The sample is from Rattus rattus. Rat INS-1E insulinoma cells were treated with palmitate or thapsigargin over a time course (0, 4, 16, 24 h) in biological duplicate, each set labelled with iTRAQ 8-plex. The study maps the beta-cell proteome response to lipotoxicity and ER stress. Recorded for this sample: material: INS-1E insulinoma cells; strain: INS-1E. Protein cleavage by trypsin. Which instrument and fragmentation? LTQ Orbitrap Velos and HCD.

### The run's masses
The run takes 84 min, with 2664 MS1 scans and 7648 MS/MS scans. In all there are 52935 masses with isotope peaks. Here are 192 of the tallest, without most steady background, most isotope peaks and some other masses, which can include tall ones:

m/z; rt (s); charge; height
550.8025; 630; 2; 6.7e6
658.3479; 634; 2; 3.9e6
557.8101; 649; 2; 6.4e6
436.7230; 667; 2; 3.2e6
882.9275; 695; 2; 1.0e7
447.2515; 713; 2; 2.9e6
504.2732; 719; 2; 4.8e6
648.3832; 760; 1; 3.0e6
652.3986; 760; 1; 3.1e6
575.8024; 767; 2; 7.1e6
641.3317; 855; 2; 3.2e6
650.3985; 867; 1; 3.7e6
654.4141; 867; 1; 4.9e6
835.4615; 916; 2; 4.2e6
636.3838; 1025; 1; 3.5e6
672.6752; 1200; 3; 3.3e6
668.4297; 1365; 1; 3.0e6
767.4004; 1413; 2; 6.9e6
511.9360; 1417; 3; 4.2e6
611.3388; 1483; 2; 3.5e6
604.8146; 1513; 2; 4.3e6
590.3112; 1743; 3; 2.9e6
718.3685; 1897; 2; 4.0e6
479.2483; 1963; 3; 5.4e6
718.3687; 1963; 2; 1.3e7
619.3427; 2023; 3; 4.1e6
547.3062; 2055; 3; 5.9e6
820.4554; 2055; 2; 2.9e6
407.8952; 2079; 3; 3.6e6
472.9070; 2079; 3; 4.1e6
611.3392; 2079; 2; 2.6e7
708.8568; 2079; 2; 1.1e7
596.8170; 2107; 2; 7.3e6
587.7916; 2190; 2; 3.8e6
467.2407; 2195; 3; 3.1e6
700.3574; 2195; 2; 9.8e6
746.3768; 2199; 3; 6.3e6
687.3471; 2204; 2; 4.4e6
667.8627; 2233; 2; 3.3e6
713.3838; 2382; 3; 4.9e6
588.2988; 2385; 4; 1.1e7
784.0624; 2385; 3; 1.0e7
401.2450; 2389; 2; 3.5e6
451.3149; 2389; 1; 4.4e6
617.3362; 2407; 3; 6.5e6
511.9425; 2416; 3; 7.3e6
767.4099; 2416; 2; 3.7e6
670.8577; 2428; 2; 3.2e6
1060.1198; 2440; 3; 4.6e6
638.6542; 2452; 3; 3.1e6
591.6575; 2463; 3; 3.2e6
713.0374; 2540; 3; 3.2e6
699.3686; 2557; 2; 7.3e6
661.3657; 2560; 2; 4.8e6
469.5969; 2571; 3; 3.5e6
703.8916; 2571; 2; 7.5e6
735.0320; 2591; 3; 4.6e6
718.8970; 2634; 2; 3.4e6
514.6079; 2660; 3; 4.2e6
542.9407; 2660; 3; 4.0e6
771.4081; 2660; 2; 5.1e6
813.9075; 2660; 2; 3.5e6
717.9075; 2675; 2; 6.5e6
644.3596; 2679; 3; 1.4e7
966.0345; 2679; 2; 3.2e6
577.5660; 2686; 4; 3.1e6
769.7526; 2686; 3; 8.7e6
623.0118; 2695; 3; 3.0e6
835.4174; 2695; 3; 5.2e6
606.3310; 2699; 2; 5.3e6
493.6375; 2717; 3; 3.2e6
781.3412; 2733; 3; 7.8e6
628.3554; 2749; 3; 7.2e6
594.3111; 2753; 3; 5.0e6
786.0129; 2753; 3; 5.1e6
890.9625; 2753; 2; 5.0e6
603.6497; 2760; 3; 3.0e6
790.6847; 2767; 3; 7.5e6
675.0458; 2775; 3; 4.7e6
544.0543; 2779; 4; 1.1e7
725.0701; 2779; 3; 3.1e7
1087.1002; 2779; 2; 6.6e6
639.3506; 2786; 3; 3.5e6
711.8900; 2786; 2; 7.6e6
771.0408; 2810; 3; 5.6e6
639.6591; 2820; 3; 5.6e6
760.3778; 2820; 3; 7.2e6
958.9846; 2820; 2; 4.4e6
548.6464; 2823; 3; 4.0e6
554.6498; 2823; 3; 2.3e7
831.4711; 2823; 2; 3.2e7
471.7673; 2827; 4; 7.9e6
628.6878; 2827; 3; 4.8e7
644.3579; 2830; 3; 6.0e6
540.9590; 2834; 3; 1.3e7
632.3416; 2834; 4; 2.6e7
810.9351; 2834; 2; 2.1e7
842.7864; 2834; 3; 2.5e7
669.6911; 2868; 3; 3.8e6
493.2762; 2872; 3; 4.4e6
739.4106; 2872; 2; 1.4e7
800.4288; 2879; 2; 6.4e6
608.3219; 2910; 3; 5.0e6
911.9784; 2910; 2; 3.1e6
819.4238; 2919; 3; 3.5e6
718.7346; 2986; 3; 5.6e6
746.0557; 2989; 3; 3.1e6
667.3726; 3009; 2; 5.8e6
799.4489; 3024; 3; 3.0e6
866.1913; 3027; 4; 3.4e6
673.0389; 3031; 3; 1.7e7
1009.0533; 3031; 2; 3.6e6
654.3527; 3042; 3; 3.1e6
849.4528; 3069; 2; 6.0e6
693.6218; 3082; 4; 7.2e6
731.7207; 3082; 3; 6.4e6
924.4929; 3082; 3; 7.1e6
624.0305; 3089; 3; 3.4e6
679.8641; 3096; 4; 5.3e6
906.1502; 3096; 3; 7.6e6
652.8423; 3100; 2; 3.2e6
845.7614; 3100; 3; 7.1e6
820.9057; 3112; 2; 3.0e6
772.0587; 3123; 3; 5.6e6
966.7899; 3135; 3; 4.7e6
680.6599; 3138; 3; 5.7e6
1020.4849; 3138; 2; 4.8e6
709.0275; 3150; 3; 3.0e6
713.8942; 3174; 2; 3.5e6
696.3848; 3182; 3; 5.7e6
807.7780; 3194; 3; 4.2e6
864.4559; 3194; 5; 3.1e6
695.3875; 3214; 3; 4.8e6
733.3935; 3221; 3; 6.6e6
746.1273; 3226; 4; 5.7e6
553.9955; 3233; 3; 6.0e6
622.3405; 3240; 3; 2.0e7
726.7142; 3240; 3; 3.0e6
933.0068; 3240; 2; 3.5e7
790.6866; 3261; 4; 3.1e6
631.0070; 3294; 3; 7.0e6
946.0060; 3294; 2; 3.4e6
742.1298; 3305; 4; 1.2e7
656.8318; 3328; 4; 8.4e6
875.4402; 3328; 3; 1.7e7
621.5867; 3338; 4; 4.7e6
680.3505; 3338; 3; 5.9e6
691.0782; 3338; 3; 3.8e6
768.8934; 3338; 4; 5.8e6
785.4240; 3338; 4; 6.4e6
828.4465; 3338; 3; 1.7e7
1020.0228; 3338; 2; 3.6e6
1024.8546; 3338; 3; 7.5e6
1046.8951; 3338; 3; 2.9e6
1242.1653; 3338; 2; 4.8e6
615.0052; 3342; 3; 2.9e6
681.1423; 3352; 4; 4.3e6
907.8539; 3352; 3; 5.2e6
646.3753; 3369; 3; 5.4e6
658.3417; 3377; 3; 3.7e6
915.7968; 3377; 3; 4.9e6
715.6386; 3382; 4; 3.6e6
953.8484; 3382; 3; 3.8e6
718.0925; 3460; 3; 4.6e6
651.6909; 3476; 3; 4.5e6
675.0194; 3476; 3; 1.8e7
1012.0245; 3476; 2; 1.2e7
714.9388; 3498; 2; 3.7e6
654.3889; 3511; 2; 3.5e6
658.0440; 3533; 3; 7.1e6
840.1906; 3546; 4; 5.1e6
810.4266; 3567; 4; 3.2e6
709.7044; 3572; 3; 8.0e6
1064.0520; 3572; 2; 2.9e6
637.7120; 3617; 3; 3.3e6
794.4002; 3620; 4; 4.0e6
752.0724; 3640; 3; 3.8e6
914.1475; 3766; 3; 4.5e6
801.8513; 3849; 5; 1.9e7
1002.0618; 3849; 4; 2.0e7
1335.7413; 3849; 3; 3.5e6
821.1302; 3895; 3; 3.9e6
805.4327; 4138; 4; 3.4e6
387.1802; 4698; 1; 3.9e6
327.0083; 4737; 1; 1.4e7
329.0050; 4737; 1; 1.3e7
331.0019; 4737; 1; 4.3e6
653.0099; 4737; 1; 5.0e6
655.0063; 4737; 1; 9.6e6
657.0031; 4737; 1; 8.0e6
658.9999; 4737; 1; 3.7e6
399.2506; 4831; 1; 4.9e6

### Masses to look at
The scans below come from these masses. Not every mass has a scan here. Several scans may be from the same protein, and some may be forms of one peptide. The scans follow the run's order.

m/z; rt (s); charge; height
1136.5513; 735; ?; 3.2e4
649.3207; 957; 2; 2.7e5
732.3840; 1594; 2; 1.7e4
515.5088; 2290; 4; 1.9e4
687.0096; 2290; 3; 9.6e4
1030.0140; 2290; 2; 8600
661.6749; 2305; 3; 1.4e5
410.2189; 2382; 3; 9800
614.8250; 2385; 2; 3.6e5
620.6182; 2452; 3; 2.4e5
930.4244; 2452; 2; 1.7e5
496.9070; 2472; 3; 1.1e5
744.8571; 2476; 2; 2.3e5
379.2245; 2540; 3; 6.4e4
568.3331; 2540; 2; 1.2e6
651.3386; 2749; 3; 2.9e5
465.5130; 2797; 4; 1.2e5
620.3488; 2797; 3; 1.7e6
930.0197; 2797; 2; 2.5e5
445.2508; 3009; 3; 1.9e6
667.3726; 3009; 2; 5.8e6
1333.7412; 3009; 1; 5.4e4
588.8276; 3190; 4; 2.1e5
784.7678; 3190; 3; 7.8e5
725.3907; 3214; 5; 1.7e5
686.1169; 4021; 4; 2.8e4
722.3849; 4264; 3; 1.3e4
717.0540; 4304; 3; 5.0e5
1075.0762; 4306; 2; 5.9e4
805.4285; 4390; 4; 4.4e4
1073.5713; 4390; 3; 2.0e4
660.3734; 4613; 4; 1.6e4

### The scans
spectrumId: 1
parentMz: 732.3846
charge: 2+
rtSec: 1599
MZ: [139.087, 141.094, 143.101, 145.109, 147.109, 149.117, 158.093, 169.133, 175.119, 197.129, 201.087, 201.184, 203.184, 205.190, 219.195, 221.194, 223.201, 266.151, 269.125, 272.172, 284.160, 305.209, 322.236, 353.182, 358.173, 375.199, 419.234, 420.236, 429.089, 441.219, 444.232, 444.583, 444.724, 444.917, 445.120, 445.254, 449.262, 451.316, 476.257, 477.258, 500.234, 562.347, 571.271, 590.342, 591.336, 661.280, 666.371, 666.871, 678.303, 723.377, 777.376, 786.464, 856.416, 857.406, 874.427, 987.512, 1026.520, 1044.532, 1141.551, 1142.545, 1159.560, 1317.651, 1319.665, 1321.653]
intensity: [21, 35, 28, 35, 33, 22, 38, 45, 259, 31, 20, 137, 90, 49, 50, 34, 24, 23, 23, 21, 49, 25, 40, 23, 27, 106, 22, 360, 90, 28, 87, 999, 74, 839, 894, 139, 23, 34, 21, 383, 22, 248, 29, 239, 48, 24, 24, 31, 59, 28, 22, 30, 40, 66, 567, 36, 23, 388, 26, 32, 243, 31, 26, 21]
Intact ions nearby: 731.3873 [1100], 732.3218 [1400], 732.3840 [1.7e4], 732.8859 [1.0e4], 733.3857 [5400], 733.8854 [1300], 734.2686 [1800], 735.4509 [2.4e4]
Peak assignments:
y1: 175.119
y3: 375.199
y6: 678.303
y7: 777.376
y8: 874.427
y9: 987.512
y10: 1044.532
b1: 420.236
b2: 477.258
b3: 590.342
b5: 786.464
y1-NH3: 158.093
y3-NH3: 358.173
y6-NH3: 661.280
y8-H2O: 856.416
y8-NH3: 857.406
y10-H2O: 1026.520
a2: 449.262
a3: 562.347
precursor-H2O++: 723.377
PVS-H2O internal: 266.151
PVS internal: 284.160
PVSSE internal: 500.234
PVSSEA internal: 571.271
tag ion: 305.209
b3 M+1: 591.336
ID: [iTRAQ8plex]-DGIPVSSEAER [very strong, 99%]
Protein: Endoplasmic reticulum-Golgi intermediate compartment protein (Ergic3, D3ZU83, Rattus norvegicus)

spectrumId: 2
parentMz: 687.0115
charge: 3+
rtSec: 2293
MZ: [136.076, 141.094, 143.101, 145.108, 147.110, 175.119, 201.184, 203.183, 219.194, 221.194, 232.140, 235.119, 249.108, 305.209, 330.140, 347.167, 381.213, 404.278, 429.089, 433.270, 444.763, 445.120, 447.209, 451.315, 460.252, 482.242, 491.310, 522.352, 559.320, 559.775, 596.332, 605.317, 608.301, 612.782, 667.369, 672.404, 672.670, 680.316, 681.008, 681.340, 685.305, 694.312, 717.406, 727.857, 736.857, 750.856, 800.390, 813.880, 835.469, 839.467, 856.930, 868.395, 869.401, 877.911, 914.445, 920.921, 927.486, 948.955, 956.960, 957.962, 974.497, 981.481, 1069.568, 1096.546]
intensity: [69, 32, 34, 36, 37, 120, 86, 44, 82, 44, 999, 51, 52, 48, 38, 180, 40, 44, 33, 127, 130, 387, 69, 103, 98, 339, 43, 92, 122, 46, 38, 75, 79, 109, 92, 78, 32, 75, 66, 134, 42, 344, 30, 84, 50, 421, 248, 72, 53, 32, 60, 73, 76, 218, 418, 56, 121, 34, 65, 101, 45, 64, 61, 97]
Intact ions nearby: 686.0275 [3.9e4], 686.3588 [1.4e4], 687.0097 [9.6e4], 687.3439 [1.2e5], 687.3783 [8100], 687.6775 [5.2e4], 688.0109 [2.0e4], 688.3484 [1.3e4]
Peak assignments:
y1: 175.119
y2: 232.140
y3: 347.167
y4: 460.252
y5: 559.320
y6: 672.404
y7: 835.469
y9: 1096.546
y12++: 727.857
y14++: 813.880
b1: 433.270
b3: 605.317
b4++: 381.213
b6++: 482.242
b8++: 612.782
b9++: 694.312
b10++: 750.856
b11++: 800.390
b12++: 856.930
b13++: 914.445
y3-NH3: 330.140
b9-H2O++: 685.305
precursor-H2O+++: 681.008
precursor-NH3+++: 681.340
immonium Y: 136.076
tag ion: 305.209
ID: [iTRAQ8plex]-QGDRSDC[Carbamidomethyl]TYIVLN[Deamidated]GR [very strong, 99%]
Protein: Patatin-like phospholipase domain containing 6 (Pnpla6, M0R715, Rattus norvegicus)

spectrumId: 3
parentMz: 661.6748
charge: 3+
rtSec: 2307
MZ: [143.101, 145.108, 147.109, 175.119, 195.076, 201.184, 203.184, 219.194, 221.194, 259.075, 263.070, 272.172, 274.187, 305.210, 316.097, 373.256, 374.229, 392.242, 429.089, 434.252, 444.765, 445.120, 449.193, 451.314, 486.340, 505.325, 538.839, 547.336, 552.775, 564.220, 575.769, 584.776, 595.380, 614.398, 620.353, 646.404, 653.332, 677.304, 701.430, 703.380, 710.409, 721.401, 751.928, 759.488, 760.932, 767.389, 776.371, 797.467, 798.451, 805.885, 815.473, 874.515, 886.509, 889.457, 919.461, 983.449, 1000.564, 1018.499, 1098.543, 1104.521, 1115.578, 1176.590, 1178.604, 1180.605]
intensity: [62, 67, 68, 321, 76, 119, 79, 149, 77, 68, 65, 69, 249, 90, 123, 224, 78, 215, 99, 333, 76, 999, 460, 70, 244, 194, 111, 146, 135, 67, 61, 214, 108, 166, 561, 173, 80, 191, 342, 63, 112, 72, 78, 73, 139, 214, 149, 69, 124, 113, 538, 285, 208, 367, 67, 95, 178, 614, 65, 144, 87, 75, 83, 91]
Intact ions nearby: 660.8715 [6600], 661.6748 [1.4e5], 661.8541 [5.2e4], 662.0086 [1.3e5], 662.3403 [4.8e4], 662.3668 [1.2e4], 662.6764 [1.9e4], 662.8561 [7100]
Peak assignments:
y1: 175.119
y2: 274.187
y3: 373.256
y4: 486.340
y5: 614.398
y6: 701.430
y7: 815.473
y8: 886.509
y10: 1115.578
b1: 392.242
b2: 505.325
b3: 620.353
b4: 767.389
y7-H2O: 797.467
y7-NH3: 798.451
y10-NH3: 1098.543
b6-CH4SO: 919.461
tag ion: 305.210
ID: [iTRAQ8plex]-SLDM[Oxidation]TDNANSQLVVR [very strong, 99%]
Protein: Rho guanine nucleotide exchange factor 7 (Arhgef7, A0A8I6AP31, Rattus norvegicus)

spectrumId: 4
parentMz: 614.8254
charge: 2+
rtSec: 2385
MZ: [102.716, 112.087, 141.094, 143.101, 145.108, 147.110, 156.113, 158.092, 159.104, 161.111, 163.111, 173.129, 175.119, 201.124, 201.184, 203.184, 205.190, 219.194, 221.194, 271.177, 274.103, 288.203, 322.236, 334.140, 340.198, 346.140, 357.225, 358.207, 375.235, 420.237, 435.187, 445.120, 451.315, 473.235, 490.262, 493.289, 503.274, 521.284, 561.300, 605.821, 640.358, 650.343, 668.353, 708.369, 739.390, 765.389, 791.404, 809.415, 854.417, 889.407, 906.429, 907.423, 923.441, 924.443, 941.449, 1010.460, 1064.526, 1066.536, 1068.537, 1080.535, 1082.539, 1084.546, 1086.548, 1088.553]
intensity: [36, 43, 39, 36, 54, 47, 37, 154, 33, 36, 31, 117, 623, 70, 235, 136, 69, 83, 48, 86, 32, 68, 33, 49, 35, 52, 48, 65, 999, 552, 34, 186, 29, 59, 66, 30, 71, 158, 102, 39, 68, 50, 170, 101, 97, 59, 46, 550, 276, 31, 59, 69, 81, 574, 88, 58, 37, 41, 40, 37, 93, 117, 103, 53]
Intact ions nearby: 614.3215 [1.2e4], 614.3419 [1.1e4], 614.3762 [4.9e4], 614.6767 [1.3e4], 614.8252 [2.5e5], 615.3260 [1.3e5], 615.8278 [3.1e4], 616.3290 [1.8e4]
Peak assignments:
y1: 175.119
y2: 288.203
y3: 375.235
y4: 490.262
y5: 561.300
y6: 708.369
y7: 809.415
b1: 420.237
b2: 521.284
b3: 668.353
b4: 739.390
b5: 854.417
b6: 941.449
y1-NH3: 158.092
y2-NH3: 271.177
y3-H2O: 357.225
y3-NH3: 358.207
y4-NH3: 473.235
y7-H2O: 791.404
b2-H2O: 503.274
b3-H2O: 650.343
b6-H2O: 923.441
a2: 493.289
a3: 640.358
precursor-H2O++: 605.821
SL-CO internal: 173.129
SL internal: 201.124
ADS internal: 274.103
FAD internal: 334.140
TFAD internal: 435.187
immonium R-NH3: 112.087
ID: [iTRAQ8plex]-DTFADSLR [very strong, 99%]
Protein: N-acetylglucosamine-1-phosphotransferase subunits alpha/beta (Gnptab, D3ZKE0, Rattus norvegicus)

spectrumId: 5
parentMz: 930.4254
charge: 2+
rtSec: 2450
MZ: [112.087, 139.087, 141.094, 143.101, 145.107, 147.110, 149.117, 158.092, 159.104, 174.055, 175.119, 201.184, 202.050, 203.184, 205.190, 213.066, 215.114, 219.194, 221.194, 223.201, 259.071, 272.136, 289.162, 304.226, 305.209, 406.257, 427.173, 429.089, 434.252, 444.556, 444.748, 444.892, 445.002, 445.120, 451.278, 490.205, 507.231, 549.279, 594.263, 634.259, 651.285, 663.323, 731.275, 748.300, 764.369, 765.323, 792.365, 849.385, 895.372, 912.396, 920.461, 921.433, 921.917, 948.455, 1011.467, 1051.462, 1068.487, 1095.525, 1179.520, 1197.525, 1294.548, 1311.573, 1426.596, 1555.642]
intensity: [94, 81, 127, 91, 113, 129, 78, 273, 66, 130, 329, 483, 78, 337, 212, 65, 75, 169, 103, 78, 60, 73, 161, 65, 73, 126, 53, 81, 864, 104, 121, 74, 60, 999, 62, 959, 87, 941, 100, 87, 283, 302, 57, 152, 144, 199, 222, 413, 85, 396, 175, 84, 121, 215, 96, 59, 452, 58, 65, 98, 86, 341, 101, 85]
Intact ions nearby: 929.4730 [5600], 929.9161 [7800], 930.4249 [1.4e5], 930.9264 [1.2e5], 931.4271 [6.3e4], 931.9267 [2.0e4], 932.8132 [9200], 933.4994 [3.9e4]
Peak assignments:
y1: 175.119
y3: 289.162
y4: 507.231
y5: 594.263
y6: 651.285
y7: 765.323
y8: 912.396
y9: 1011.467
y10: 1068.487
y11: 1197.525
y12: 1311.573
y13: 1426.596
b1: 434.252
b2: 549.279
b3: 663.323
b4: 792.365
b5: 849.385
b6: 948.455
b7: 1095.525
y1-NH3: 158.092
y2-NH3: 215.114
y3-NH3: 272.136
y4-NH3: 490.205
y6-NH3: 634.259
y7-NH3: 748.300
y8-NH3: 895.372
y10-NH3: 1051.462
y11-H2O: 1179.520
y12-NH3: 1294.548
a1: 406.257
a4: 764.369
a6: 920.461
precursor-H2O++: 921.433
precursor-NH3++: 921.917
immonium R-NH3: 112.087
tag ion: 305.209
ID: [iTRAQ8plex]-EDNEGVFNGSW[Dioxidation]GGR [strong, 90%]
Protein: Alpha-aminoadipic semialdehyde dehydrogenase (Aldh7a1, Q64057, Rattus norvegicus)

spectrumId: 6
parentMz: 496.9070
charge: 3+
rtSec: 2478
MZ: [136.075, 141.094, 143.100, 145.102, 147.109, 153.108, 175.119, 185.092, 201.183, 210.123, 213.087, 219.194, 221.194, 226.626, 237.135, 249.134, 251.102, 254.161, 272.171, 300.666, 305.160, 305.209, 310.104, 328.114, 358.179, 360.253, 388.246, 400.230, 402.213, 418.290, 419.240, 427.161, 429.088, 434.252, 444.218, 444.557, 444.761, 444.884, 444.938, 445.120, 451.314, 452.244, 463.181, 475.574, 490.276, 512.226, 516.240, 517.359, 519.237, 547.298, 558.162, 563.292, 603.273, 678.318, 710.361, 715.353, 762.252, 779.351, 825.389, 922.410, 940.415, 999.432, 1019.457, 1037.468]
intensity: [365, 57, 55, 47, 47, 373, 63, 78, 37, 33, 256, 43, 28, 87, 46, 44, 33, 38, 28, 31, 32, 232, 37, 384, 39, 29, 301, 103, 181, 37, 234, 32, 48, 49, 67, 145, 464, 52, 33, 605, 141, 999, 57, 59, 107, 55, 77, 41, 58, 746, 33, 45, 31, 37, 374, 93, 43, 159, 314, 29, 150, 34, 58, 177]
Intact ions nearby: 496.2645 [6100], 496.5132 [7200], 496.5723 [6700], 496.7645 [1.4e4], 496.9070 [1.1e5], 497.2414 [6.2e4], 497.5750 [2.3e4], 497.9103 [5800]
Peak assignments:
y3: 419.240
y3++: 210.123
y4: 490.276
y5: 547.298
y6: 710.361
y7: 825.389
y8: 940.415
y9: 1037.468
y9++: 519.237
b1: 452.244
b4: 779.351
b6: 999.432
y2-NH3: 305.160
y3-NH3: 402.213
y8-H2O: 922.410
y9-H2O: 1019.457
b4-CH4SO: 715.353
precursor-CH4SO+++: 475.574
PD-CO internal: 185.092
PD internal: 213.087
PR internal: 254.161
PDD internal: 328.114
immonium Y: 136.075
tag ion: 305.209
ID: [iTRAQ8plex]-M[Oxidation]PDDYGAPRF [very strong, 99%]
Protein: rRNA-processing protein FCF1 homolog (Fcf1, F7F7L4, Rattus norvegicus)

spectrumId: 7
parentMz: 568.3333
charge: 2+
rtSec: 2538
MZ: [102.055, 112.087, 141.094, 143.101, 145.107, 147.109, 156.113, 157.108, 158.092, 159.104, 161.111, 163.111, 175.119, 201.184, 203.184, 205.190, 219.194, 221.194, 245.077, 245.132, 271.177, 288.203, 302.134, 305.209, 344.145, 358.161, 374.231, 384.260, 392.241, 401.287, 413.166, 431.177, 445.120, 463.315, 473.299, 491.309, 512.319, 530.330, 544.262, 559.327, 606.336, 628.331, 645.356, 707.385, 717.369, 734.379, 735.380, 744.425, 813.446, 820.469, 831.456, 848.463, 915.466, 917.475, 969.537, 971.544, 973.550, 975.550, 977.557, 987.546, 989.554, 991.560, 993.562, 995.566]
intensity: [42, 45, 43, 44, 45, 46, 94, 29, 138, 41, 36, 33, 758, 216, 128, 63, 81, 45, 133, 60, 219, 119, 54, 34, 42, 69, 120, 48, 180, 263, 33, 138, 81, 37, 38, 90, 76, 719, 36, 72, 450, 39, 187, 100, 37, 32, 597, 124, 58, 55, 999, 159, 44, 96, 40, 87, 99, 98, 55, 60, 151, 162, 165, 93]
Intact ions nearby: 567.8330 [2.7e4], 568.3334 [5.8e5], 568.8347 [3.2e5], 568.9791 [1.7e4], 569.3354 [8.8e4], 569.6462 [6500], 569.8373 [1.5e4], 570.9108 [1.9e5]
Peak assignments:
y1: 175.119
y2: 288.203
y3: 401.287
y4: 530.330
y5: 645.356
y6: 744.425
b1: 392.241
b2: 491.309
b3: 606.336
b4: 735.380
b5: 848.463
y1-H2O: 157.108
y1-NH3: 158.092
y2-NH3: 271.177
y3-NH3: 384.260
y4-H2O: 512.319
y5-NH3: 628.331
b2-H2O: 473.299
b4-H2O: 717.369
a2: 463.315
a4: 707.385
a5: 820.469
precursor-H2O++: 559.327
DE internal: 245.077
VDE internal: 344.145
DEI internal: 358.161
immonium E: 102.055
immonium R-NH3: 112.087
tag ion: 305.209
ID: [iTRAQ8plex]-SVDEILR [very strong, 99%]
Protein: Peroxiredoxin-1 (Prdx1, Q63716, Rattus norvegicus)

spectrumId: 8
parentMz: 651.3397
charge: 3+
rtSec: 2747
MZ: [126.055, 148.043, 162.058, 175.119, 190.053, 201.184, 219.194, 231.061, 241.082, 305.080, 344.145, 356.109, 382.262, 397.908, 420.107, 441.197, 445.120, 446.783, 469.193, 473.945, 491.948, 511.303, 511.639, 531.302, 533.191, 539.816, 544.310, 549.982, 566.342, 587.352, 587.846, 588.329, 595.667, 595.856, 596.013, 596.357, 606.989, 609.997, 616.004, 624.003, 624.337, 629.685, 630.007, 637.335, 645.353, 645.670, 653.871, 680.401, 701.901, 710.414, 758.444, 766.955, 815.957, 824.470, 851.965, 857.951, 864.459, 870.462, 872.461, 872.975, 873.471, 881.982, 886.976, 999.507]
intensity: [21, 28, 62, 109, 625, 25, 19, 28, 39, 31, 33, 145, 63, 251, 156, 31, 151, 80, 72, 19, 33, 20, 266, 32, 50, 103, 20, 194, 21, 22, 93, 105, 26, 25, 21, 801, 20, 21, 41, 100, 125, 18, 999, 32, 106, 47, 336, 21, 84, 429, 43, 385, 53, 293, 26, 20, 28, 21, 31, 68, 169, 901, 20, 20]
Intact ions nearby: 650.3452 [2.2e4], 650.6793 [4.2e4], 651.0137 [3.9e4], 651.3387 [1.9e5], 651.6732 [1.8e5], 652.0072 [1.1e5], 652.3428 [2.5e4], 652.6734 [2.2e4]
Peak assignments:
y1: 175.119
y3++: 382.262
y4++: 446.783
y5++: 511.303
y6++: 539.816
y7++: 596.357
y8++: 653.871
y9++: 710.414
y10++: 766.955
y10+++: 511.639
y11++: 824.470
y11+++: 549.982
y12++: 881.982
y12+++: 588.329
b1: 190.053
b2: 305.080
b3: 420.107
b4: 533.191
y6-NH3++: 531.302
y7-H2O++: 587.352
y7-NH3++: 587.846
y9-NH3++: 701.901
y10-NH3++: 758.444
y11-NH3++: 815.957
y12-H2O++: 872.975
y12-NH3++: 873.471
b2-CH4SO: 241.082
b3-CH4SO: 356.109
b4-CH4SO: 469.193
a1: 162.058
precursor-CH4SO+++: 630.007
precursor-NH3+++: 645.670
DD internal: 231.061
DDL internal: 344.145
ID: [Acetyl]-M[Oxidation]DDLLDLGEEK[iTRAQ8plex]RR [very strong, 99%]
Protein: Intraflagellar transport 43 (Ift43, A0A8I5ZRK4, Rattus norvegicus)

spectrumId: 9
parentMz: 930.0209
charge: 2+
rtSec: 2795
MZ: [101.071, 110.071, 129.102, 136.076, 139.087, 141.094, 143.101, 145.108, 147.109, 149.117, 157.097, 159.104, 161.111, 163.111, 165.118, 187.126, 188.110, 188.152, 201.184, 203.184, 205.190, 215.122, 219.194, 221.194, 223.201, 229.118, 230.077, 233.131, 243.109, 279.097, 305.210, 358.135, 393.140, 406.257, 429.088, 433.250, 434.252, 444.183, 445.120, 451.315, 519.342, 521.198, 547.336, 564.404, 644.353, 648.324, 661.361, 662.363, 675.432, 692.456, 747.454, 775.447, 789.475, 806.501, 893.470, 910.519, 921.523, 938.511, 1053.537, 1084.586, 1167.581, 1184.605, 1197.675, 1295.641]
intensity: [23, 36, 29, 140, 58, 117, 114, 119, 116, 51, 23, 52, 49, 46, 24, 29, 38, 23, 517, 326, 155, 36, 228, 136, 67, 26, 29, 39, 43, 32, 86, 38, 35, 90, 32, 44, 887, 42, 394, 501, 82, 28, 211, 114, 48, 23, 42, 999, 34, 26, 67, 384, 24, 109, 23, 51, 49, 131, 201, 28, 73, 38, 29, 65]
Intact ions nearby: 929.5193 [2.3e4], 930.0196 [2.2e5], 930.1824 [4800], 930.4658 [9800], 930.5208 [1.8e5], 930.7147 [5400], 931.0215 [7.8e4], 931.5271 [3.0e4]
Peak assignments:
y1: 451.315
y2: 564.404
y3: 692.456
y4: 806.501
y5: 921.523
y6: 1084.586
y7: 1197.675
b1: 434.252
b2: 547.336
b3: 662.363
b4: 775.447
b5: 938.511
b6: 1053.537
b7: 1167.581
b8: 1295.641
y3-NH3: 675.432
y4-NH3: 789.475
b3-H2O: 644.353
a1: 406.257
a2: 519.342
a4: 747.454
a5: 910.519
LD internal: 229.118
DN internal: 230.077
NQ internal: 243.109
YD internal: 279.097
DNQ internal: 358.135
YDN internal: 393.140
YDNQ internal: 521.198
immonium Q: 101.071
immonium Y: 136.076
tag ion: 305.210
ID: [iTRAQ8plex]-ELDLYDNQIK[iTRAQ8plex] [very strong, 99%]
Protein: Protein phosphatase 1 regulatory subunit 7 (Ppp1r7, Q5HZV9, Rattus norvegicus)

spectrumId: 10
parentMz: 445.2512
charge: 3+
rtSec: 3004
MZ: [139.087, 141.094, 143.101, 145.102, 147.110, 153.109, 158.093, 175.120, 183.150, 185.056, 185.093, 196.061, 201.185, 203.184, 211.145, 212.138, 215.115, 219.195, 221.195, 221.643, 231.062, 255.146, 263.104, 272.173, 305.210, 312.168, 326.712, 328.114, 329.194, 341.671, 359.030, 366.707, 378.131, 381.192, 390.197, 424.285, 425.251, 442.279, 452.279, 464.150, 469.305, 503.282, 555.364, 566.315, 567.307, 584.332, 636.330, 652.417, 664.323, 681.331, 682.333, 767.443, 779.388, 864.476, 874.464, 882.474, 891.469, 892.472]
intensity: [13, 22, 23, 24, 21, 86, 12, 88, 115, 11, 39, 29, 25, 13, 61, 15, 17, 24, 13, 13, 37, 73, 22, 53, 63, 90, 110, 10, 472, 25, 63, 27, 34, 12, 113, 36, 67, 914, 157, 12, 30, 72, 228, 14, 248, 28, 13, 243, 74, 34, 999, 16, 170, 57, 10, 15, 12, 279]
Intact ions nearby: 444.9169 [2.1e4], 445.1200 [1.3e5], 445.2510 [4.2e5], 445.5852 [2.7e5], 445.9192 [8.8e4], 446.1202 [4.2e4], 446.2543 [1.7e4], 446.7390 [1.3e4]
Peak assignments:
y1: 175.120
y2: 272.173
y3: 329.194
y4: 442.279
y4++: 221.643
y5: 555.364
y6: 652.417
y6++: 326.712
y7: 767.443
y8: 882.474
b1: 452.279
b2: 567.307
b3: 682.333
b4: 779.388
b5: 892.472
y1-NH3: 158.093
y2-NH3: 255.146
y3-NH3: 312.168
y4-NH3: 425.251
b3-H2O: 664.323
b5-H2O: 874.464
a1: 424.285
a5: 864.476
PL-CO internal: 183.150
PL internal: 211.145
DD internal: 231.062
DDP internal: 328.114
tag ion: 305.210
ID: [iTRAQ8plex]-FDDPLLGPR [very strong, 99%]
Protein: Leucine--tRNA ligase, cytoplasmic (Lars1, Q5PPJ6, Rattus norvegicus)

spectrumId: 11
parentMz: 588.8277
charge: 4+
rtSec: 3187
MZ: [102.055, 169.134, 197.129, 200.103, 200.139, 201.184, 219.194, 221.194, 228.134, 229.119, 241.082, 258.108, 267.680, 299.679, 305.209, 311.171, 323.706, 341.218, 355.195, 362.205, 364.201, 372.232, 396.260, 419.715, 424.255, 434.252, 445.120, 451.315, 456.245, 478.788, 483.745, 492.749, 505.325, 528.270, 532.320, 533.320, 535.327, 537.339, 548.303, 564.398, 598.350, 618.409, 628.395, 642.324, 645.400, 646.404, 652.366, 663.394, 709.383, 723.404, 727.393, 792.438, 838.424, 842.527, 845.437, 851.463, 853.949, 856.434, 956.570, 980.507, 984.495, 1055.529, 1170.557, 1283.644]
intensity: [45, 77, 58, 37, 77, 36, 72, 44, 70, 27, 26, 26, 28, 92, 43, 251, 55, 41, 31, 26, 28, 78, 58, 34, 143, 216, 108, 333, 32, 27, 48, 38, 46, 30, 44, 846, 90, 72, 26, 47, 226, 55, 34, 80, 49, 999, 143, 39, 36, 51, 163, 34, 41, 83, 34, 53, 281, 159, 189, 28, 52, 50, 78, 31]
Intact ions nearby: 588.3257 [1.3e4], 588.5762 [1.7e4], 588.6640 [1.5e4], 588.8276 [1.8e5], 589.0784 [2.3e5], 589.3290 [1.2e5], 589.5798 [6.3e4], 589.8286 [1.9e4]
Peak assignments:
y1: 451.315
y2: 598.350
y2++: 299.679
y3: 727.393
y3++: 364.201
y4: 856.434
y5: 984.495
y5++: 492.749
y6: 1055.529
y6++: 528.270
y7: 1170.557
y8: 1283.644
y8++: 642.324
y12++: 853.949
b1: 434.252
b2: 533.320
b3: 646.404
b5: 842.527
b6: 956.570
y2-CH4SO++: 267.680
y3-CH4SO: 663.394
y3-H2O: 709.383
y3-H2O++: 355.195
y4-CH4SO: 792.438
y4-H2O: 838.424
y4-H2O++: 419.715
y5-H2O++: 483.745
y12-NH3++: 845.437
b3-H2O: 628.395
a2: 505.325
a3: 618.409
PV-CO internal: 169.134
PV internal: 197.129
AQ internal: 200.103
NI-CO internal: 200.139
NI internal: 228.134
LD internal: 229.119
QE internal: 258.108
PVN internal: 311.171
NIL internal: 341.218
IPVN internal: 424.255
NILD internal: 456.245
PVNIL internal: 537.339
PVNILD internal: 652.366
immonium E: 102.055
tag ion: 305.209
ID: [iTRAQ8plex]-EVIPVNILDAQEEM[Oxidation]K[iTRAQ8plex] [very strong, 99%]
Protein: Bifunctional glutamate/proline--tRNA ligase (Eprs1, A0A8I6GJ92, Rattus norvegicus)

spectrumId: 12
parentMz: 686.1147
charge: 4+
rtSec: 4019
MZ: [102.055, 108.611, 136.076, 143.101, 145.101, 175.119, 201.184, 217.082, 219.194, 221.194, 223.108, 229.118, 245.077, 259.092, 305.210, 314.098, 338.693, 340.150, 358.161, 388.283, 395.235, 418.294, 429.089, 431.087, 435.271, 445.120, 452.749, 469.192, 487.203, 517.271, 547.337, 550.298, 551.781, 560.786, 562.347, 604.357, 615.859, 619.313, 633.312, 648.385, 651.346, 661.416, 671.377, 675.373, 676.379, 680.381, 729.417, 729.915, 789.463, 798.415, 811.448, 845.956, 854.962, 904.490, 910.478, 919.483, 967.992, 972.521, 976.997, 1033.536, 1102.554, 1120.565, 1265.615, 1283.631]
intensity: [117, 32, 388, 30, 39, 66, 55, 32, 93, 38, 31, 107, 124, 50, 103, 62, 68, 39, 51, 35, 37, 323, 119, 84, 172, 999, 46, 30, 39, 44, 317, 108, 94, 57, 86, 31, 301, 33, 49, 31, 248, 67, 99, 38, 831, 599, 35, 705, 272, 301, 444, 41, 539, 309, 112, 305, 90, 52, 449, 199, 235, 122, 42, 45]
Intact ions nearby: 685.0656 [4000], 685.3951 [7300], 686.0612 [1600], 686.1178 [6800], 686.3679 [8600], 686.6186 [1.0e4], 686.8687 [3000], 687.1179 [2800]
Peak assignments:
y1: 175.119
y3: 435.271
y4: 550.298
y5: 651.346
y6: 798.415
y7++: 615.859
y8++: 680.381
y9++: 729.915
y10++: 811.448
y11++: 854.962
y12++: 919.483
y13++: 976.997
y14++++: 517.271
b1: 418.294
b2: 547.337
b3: 676.379
b4: 789.463
b5: 904.490
b6: 1033.536
b7: 1120.565
b8: 1283.631
b11++: 972.521
y8-H2O++: 671.377
y11-H2O++: 845.956
y12-H2O++: 910.478
y13-H2O++: 967.992
b7-H2O: 1102.554
b8-H2O: 1265.615
a3: 648.385
ES internal: 217.082
LD internal: 229.118
DE internal: 245.077
EE internal: 259.092
ELD-H2O internal: 340.150
ELD internal: 358.161
EELD internal: 487.203
EK[iTRAQ8plex] internal: 562.347
VEK[iTRAQ8plex] internal: 661.416
immonium E: 102.055
immonium Y: 136.076
tag ion: 305.210
ID: [iTRAQ8plex]-LEELDESYVEK[iTRAQ8plex]FTDFLR [very strong, 99%]
Protein: Exportin-6 (Xpo6, A6I931, Rattus norvegicus)

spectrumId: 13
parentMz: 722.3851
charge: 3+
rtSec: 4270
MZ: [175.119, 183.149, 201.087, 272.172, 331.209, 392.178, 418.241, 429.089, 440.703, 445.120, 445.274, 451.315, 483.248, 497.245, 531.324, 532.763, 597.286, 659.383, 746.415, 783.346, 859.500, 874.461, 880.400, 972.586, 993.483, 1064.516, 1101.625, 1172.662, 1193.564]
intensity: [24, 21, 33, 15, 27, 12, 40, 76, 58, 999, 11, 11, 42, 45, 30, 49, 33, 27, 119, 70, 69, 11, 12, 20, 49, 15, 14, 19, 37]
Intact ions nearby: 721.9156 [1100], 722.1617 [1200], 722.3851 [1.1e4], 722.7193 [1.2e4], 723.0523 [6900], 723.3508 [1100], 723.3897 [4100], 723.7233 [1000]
Peak assignments:
y1: 175.119
y3: 331.209
y4: 418.241
y5: 531.324
y6: 659.383
y7: 746.415
y8: 859.500
y9: 972.586
y10: 1101.625
y11: 1172.662
b4: 783.346
b5: 880.400
b6: 993.483
b7: 1064.516
b8: 1193.564
ID: [iTRAQ8plex]-EAM[Dioxidation]DPIAELLSQLSGVR [strong, 85%]
Protein: E3 ubiquitin-protein ligase KCMF1 (Kcmf1, A0A0G2JX46, Rattus norvegicus)

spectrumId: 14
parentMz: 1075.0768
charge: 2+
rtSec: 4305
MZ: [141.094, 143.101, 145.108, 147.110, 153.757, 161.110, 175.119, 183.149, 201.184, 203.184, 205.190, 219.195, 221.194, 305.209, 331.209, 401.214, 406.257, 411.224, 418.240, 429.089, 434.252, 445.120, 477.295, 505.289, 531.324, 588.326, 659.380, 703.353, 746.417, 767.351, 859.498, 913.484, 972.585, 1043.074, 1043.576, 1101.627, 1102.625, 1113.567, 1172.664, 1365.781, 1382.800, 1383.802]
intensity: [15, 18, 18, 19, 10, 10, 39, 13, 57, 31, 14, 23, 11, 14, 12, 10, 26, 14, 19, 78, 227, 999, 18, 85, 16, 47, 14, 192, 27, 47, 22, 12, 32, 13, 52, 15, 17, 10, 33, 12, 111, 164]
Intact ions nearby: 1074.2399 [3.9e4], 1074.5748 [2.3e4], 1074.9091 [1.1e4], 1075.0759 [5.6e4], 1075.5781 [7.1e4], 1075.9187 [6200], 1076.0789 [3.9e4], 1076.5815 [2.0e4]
Compared with scan 13, this peptide measures about 15.99 Da lighter. The peaks in common include scan 13's y4, y5, y6, y7, y8, y9, y10 and y11. Shifted by that mass: scan 13's b4 to 767.351.
Peak assignments:
y1: 175.119
y3: 331.209
y4: 418.240
y5: 531.324
y6: 659.380
y7: 746.417
y8: 859.498
y9: 972.585
y10: 1101.627
y11: 1172.664
y13: 1382.800
b1: 434.252
b2: 505.289
b4: 767.351
y4-NH3: 401.214
y13-NH3: 1365.781
b3-CH4SO: 588.326
b4-CH4SO: 703.353
b6-CH4SO: 913.484
b8-CH4SO: 1113.567
a1: 406.257
a2: 477.295
precursor-CH4SO++: 1043.074
PIAE internal: 411.224
tag ion: 305.209
y10 M+1: 1102.625
y13 M+1: 1383.802
ID: [iTRAQ8plex]-EAM[Oxidation]DPIAELLSQLSGVR [very strong, 99%]
Protein: E3 ubiquitin-protein ligase KCMF1 (Kcmf1, A0A0G2JX46, Rattus norvegicus)

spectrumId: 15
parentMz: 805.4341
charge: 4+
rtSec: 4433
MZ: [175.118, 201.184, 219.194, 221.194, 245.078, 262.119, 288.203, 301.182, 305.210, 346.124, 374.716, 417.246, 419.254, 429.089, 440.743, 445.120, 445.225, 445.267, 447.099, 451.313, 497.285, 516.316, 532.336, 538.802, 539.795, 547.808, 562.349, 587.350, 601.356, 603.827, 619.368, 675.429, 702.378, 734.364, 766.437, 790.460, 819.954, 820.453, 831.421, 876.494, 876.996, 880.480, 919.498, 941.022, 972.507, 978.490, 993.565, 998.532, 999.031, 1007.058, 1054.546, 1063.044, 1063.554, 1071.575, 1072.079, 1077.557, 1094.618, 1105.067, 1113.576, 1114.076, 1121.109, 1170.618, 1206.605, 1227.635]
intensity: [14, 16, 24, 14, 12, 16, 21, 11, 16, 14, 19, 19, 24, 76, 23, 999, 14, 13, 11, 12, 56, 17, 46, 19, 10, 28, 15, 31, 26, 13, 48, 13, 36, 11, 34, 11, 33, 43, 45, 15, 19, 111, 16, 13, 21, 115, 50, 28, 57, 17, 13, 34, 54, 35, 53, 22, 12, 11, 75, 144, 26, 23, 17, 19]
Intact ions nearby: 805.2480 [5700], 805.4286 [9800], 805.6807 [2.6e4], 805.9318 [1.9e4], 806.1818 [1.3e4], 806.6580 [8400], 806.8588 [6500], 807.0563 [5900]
Peak assignments:
y1: 175.118
y2: 288.203
y3: 417.246
y4: 516.316
y5: 587.350
y6: 702.378
y7: 831.421
y8: 978.490
y9: 1077.557
y10: 1206.605
y11++: 819.954
y12++: 876.494
y13++: 941.022
y14++: 998.532
y15++: 1063.044
y16++: 1113.576
b1: 419.254
b2: 532.336
b3: 619.368
b4: 766.437
b5: 880.480
b6: 993.565
b7: 1094.618
b12++: 1007.058
b13++: 1071.575
b14++: 1121.109
y15-NH3++: 1054.546
y16-NH3++: 1105.067
b3-H2O: 601.356
TED internal: 346.124
ELK[iTRAQ8plex] internal: 675.429
DELK[iTRAQ8plex] internal: 790.460
tag ion: 305.210
y11++ M+1: 820.453
y12++ M+1: 876.996
y14++ M+1: 999.031
y15++ M+1: 1063.554
b13++ M+1: 1072.079
y16++ M+1: 1114.076
ID: [iTRAQ8plex]-NLSFNITEDELK[iTRAQ8plex]EVFEDAVEIR [very strong, 99%]
Protein: Nucleolin (Ncl, P13383, Rattus norvegicus)

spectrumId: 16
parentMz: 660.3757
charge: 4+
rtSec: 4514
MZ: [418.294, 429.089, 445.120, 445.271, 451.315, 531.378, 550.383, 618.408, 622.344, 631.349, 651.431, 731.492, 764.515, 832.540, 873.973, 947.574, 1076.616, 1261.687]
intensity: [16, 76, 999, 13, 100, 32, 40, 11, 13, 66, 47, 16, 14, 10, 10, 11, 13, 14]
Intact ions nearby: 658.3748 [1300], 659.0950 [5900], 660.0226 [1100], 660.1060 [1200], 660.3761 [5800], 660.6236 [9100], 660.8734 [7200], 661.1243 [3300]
Peak assignments:
y1: 451.315
y2: 550.383
y3: 651.431
y4: 764.515
b1: 418.294
b2: 531.378
b3: 618.408
b4: 731.492
b5: 832.540
b6: 947.574
b7: 1076.616
b9: 1261.687
ID: [iTRAQ8plex]-LISLTDENALAGNEELTVK[iTRAQ8plex] [very strong, 99%]
Protein: Endoplasmin (Hsp90b1, Q66HD0, Rattus norvegicus)

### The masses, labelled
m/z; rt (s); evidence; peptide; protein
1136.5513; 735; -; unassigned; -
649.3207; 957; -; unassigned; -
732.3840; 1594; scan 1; [iTRAQ8plex]-DGIPVSSEAER; Ergic3
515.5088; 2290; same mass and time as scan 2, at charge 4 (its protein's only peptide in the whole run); [iTRAQ8plex]-QGDRSDC[Carbamidomethyl]TYIVLN[Deamidated]GR; Pnpla6 (rests on one peptide)
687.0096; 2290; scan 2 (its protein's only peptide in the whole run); [iTRAQ8plex]-QGDRSDC[Carbamidomethyl]TYIVLN[Deamidated]GR; Pnpla6 (rests on one peptide)
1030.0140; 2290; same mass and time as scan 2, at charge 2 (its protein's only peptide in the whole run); [iTRAQ8plex]-QGDRSDC[Carbamidomethyl]TYIVLN[Deamidated]GR; Pnpla6 (rests on one peptide)
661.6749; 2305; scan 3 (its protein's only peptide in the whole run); [iTRAQ8plex]-SLDM[Oxidation]TDNANSQLVVR; Arhgef7 (rests on one peptide)
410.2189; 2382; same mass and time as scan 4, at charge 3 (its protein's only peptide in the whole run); [iTRAQ8plex]-DTFADSLR; Gnptab (rests on one peptide)
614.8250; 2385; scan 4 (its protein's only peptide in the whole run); [iTRAQ8plex]-DTFADSLR; Gnptab (rests on one peptide)
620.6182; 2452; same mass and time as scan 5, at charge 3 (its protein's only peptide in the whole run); [iTRAQ8plex]-EDNEGVFNGSW[Dioxidation]GGR; Aldh7a1 (rests on one peptide)
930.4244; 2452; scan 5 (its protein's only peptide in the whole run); [iTRAQ8plex]-EDNEGVFNGSW[Dioxidation]GGR; Aldh7a1 (rests on one peptide)
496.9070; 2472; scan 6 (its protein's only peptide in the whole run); [iTRAQ8plex]-M[Oxidation]PDDYGAPRF; Fcf1 (rests on one peptide)
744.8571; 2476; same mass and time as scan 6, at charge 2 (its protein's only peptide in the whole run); [iTRAQ8plex]-M[Oxidation]PDDYGAPRF; Fcf1 (rests on one peptide)
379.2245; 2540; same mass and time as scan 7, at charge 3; [iTRAQ8plex]-SVDEILR; Prdx1
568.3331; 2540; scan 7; [iTRAQ8plex]-SVDEILR; Prdx1
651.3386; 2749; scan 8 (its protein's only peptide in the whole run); [Acetyl]-M[Oxidation]DDLLDLGEEK[iTRAQ8plex]RR; Ift43 (rests on one peptide)
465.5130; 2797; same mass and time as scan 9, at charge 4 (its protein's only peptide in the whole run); [iTRAQ8plex]-ELDLYDNQIK[iTRAQ8plex]; Ppp1r7 (rests on one peptide)
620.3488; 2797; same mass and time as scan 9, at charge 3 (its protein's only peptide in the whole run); [iTRAQ8plex]-ELDLYDNQIK[iTRAQ8plex]; Ppp1r7 (rests on one peptide)
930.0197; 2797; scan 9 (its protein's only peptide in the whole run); [iTRAQ8plex]-ELDLYDNQIK[iTRAQ8plex]; Ppp1r7 (rests on one peptide)
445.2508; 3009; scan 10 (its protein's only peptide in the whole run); [iTRAQ8plex]-FDDPLLGPR; Lars1 (rests on one peptide)
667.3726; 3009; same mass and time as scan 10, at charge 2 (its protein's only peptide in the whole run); [iTRAQ8plex]-FDDPLLGPR; Lars1 (rests on one peptide)
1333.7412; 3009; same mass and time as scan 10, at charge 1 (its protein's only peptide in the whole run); [iTRAQ8plex]-FDDPLLGPR; Lars1 (rests on one peptide)
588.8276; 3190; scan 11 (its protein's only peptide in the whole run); [iTRAQ8plex]-EVIPVNILDAQEEM[Oxidation]K[iTRAQ8plex]; Eprs1 (rests on one peptide)
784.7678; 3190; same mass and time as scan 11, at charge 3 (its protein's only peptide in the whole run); [iTRAQ8plex]-EVIPVNILDAQEEM[Oxidation]K[iTRAQ8plex]; Eprs1 (rests on one peptide)
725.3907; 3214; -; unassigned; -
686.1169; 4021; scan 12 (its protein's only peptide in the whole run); [iTRAQ8plex]-LEELDESYVEK[iTRAQ8plex]FTDFLR; Xpo6 (rests on one peptide)
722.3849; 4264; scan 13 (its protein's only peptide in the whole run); [iTRAQ8plex]-EAM[Dioxidation]DPIAELLSQLSGVR; Kcmf1 (rests on one peptide)
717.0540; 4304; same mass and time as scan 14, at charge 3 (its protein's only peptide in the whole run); [iTRAQ8plex]-EAM[Oxidation]DPIAELLSQLSGVR; Kcmf1 (rests on one peptide)
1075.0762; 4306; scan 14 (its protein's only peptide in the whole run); [iTRAQ8plex]-EAM[Oxidation]DPIAELLSQLSGVR; Kcmf1 (rests on one peptide)
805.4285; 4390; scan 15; [iTRAQ8plex]-NLSFNITEDELK[iTRAQ8plex]EVFEDAVEIR; Ncl
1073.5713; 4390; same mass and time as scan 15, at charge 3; [iTRAQ8plex]-NLSFNITEDELK[iTRAQ8plex]EVFEDAVEIR; Ncl
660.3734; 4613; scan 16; [iTRAQ8plex]-LISLTDENALAGNEELTVK[iTRAQ8plex]; Hsp90b1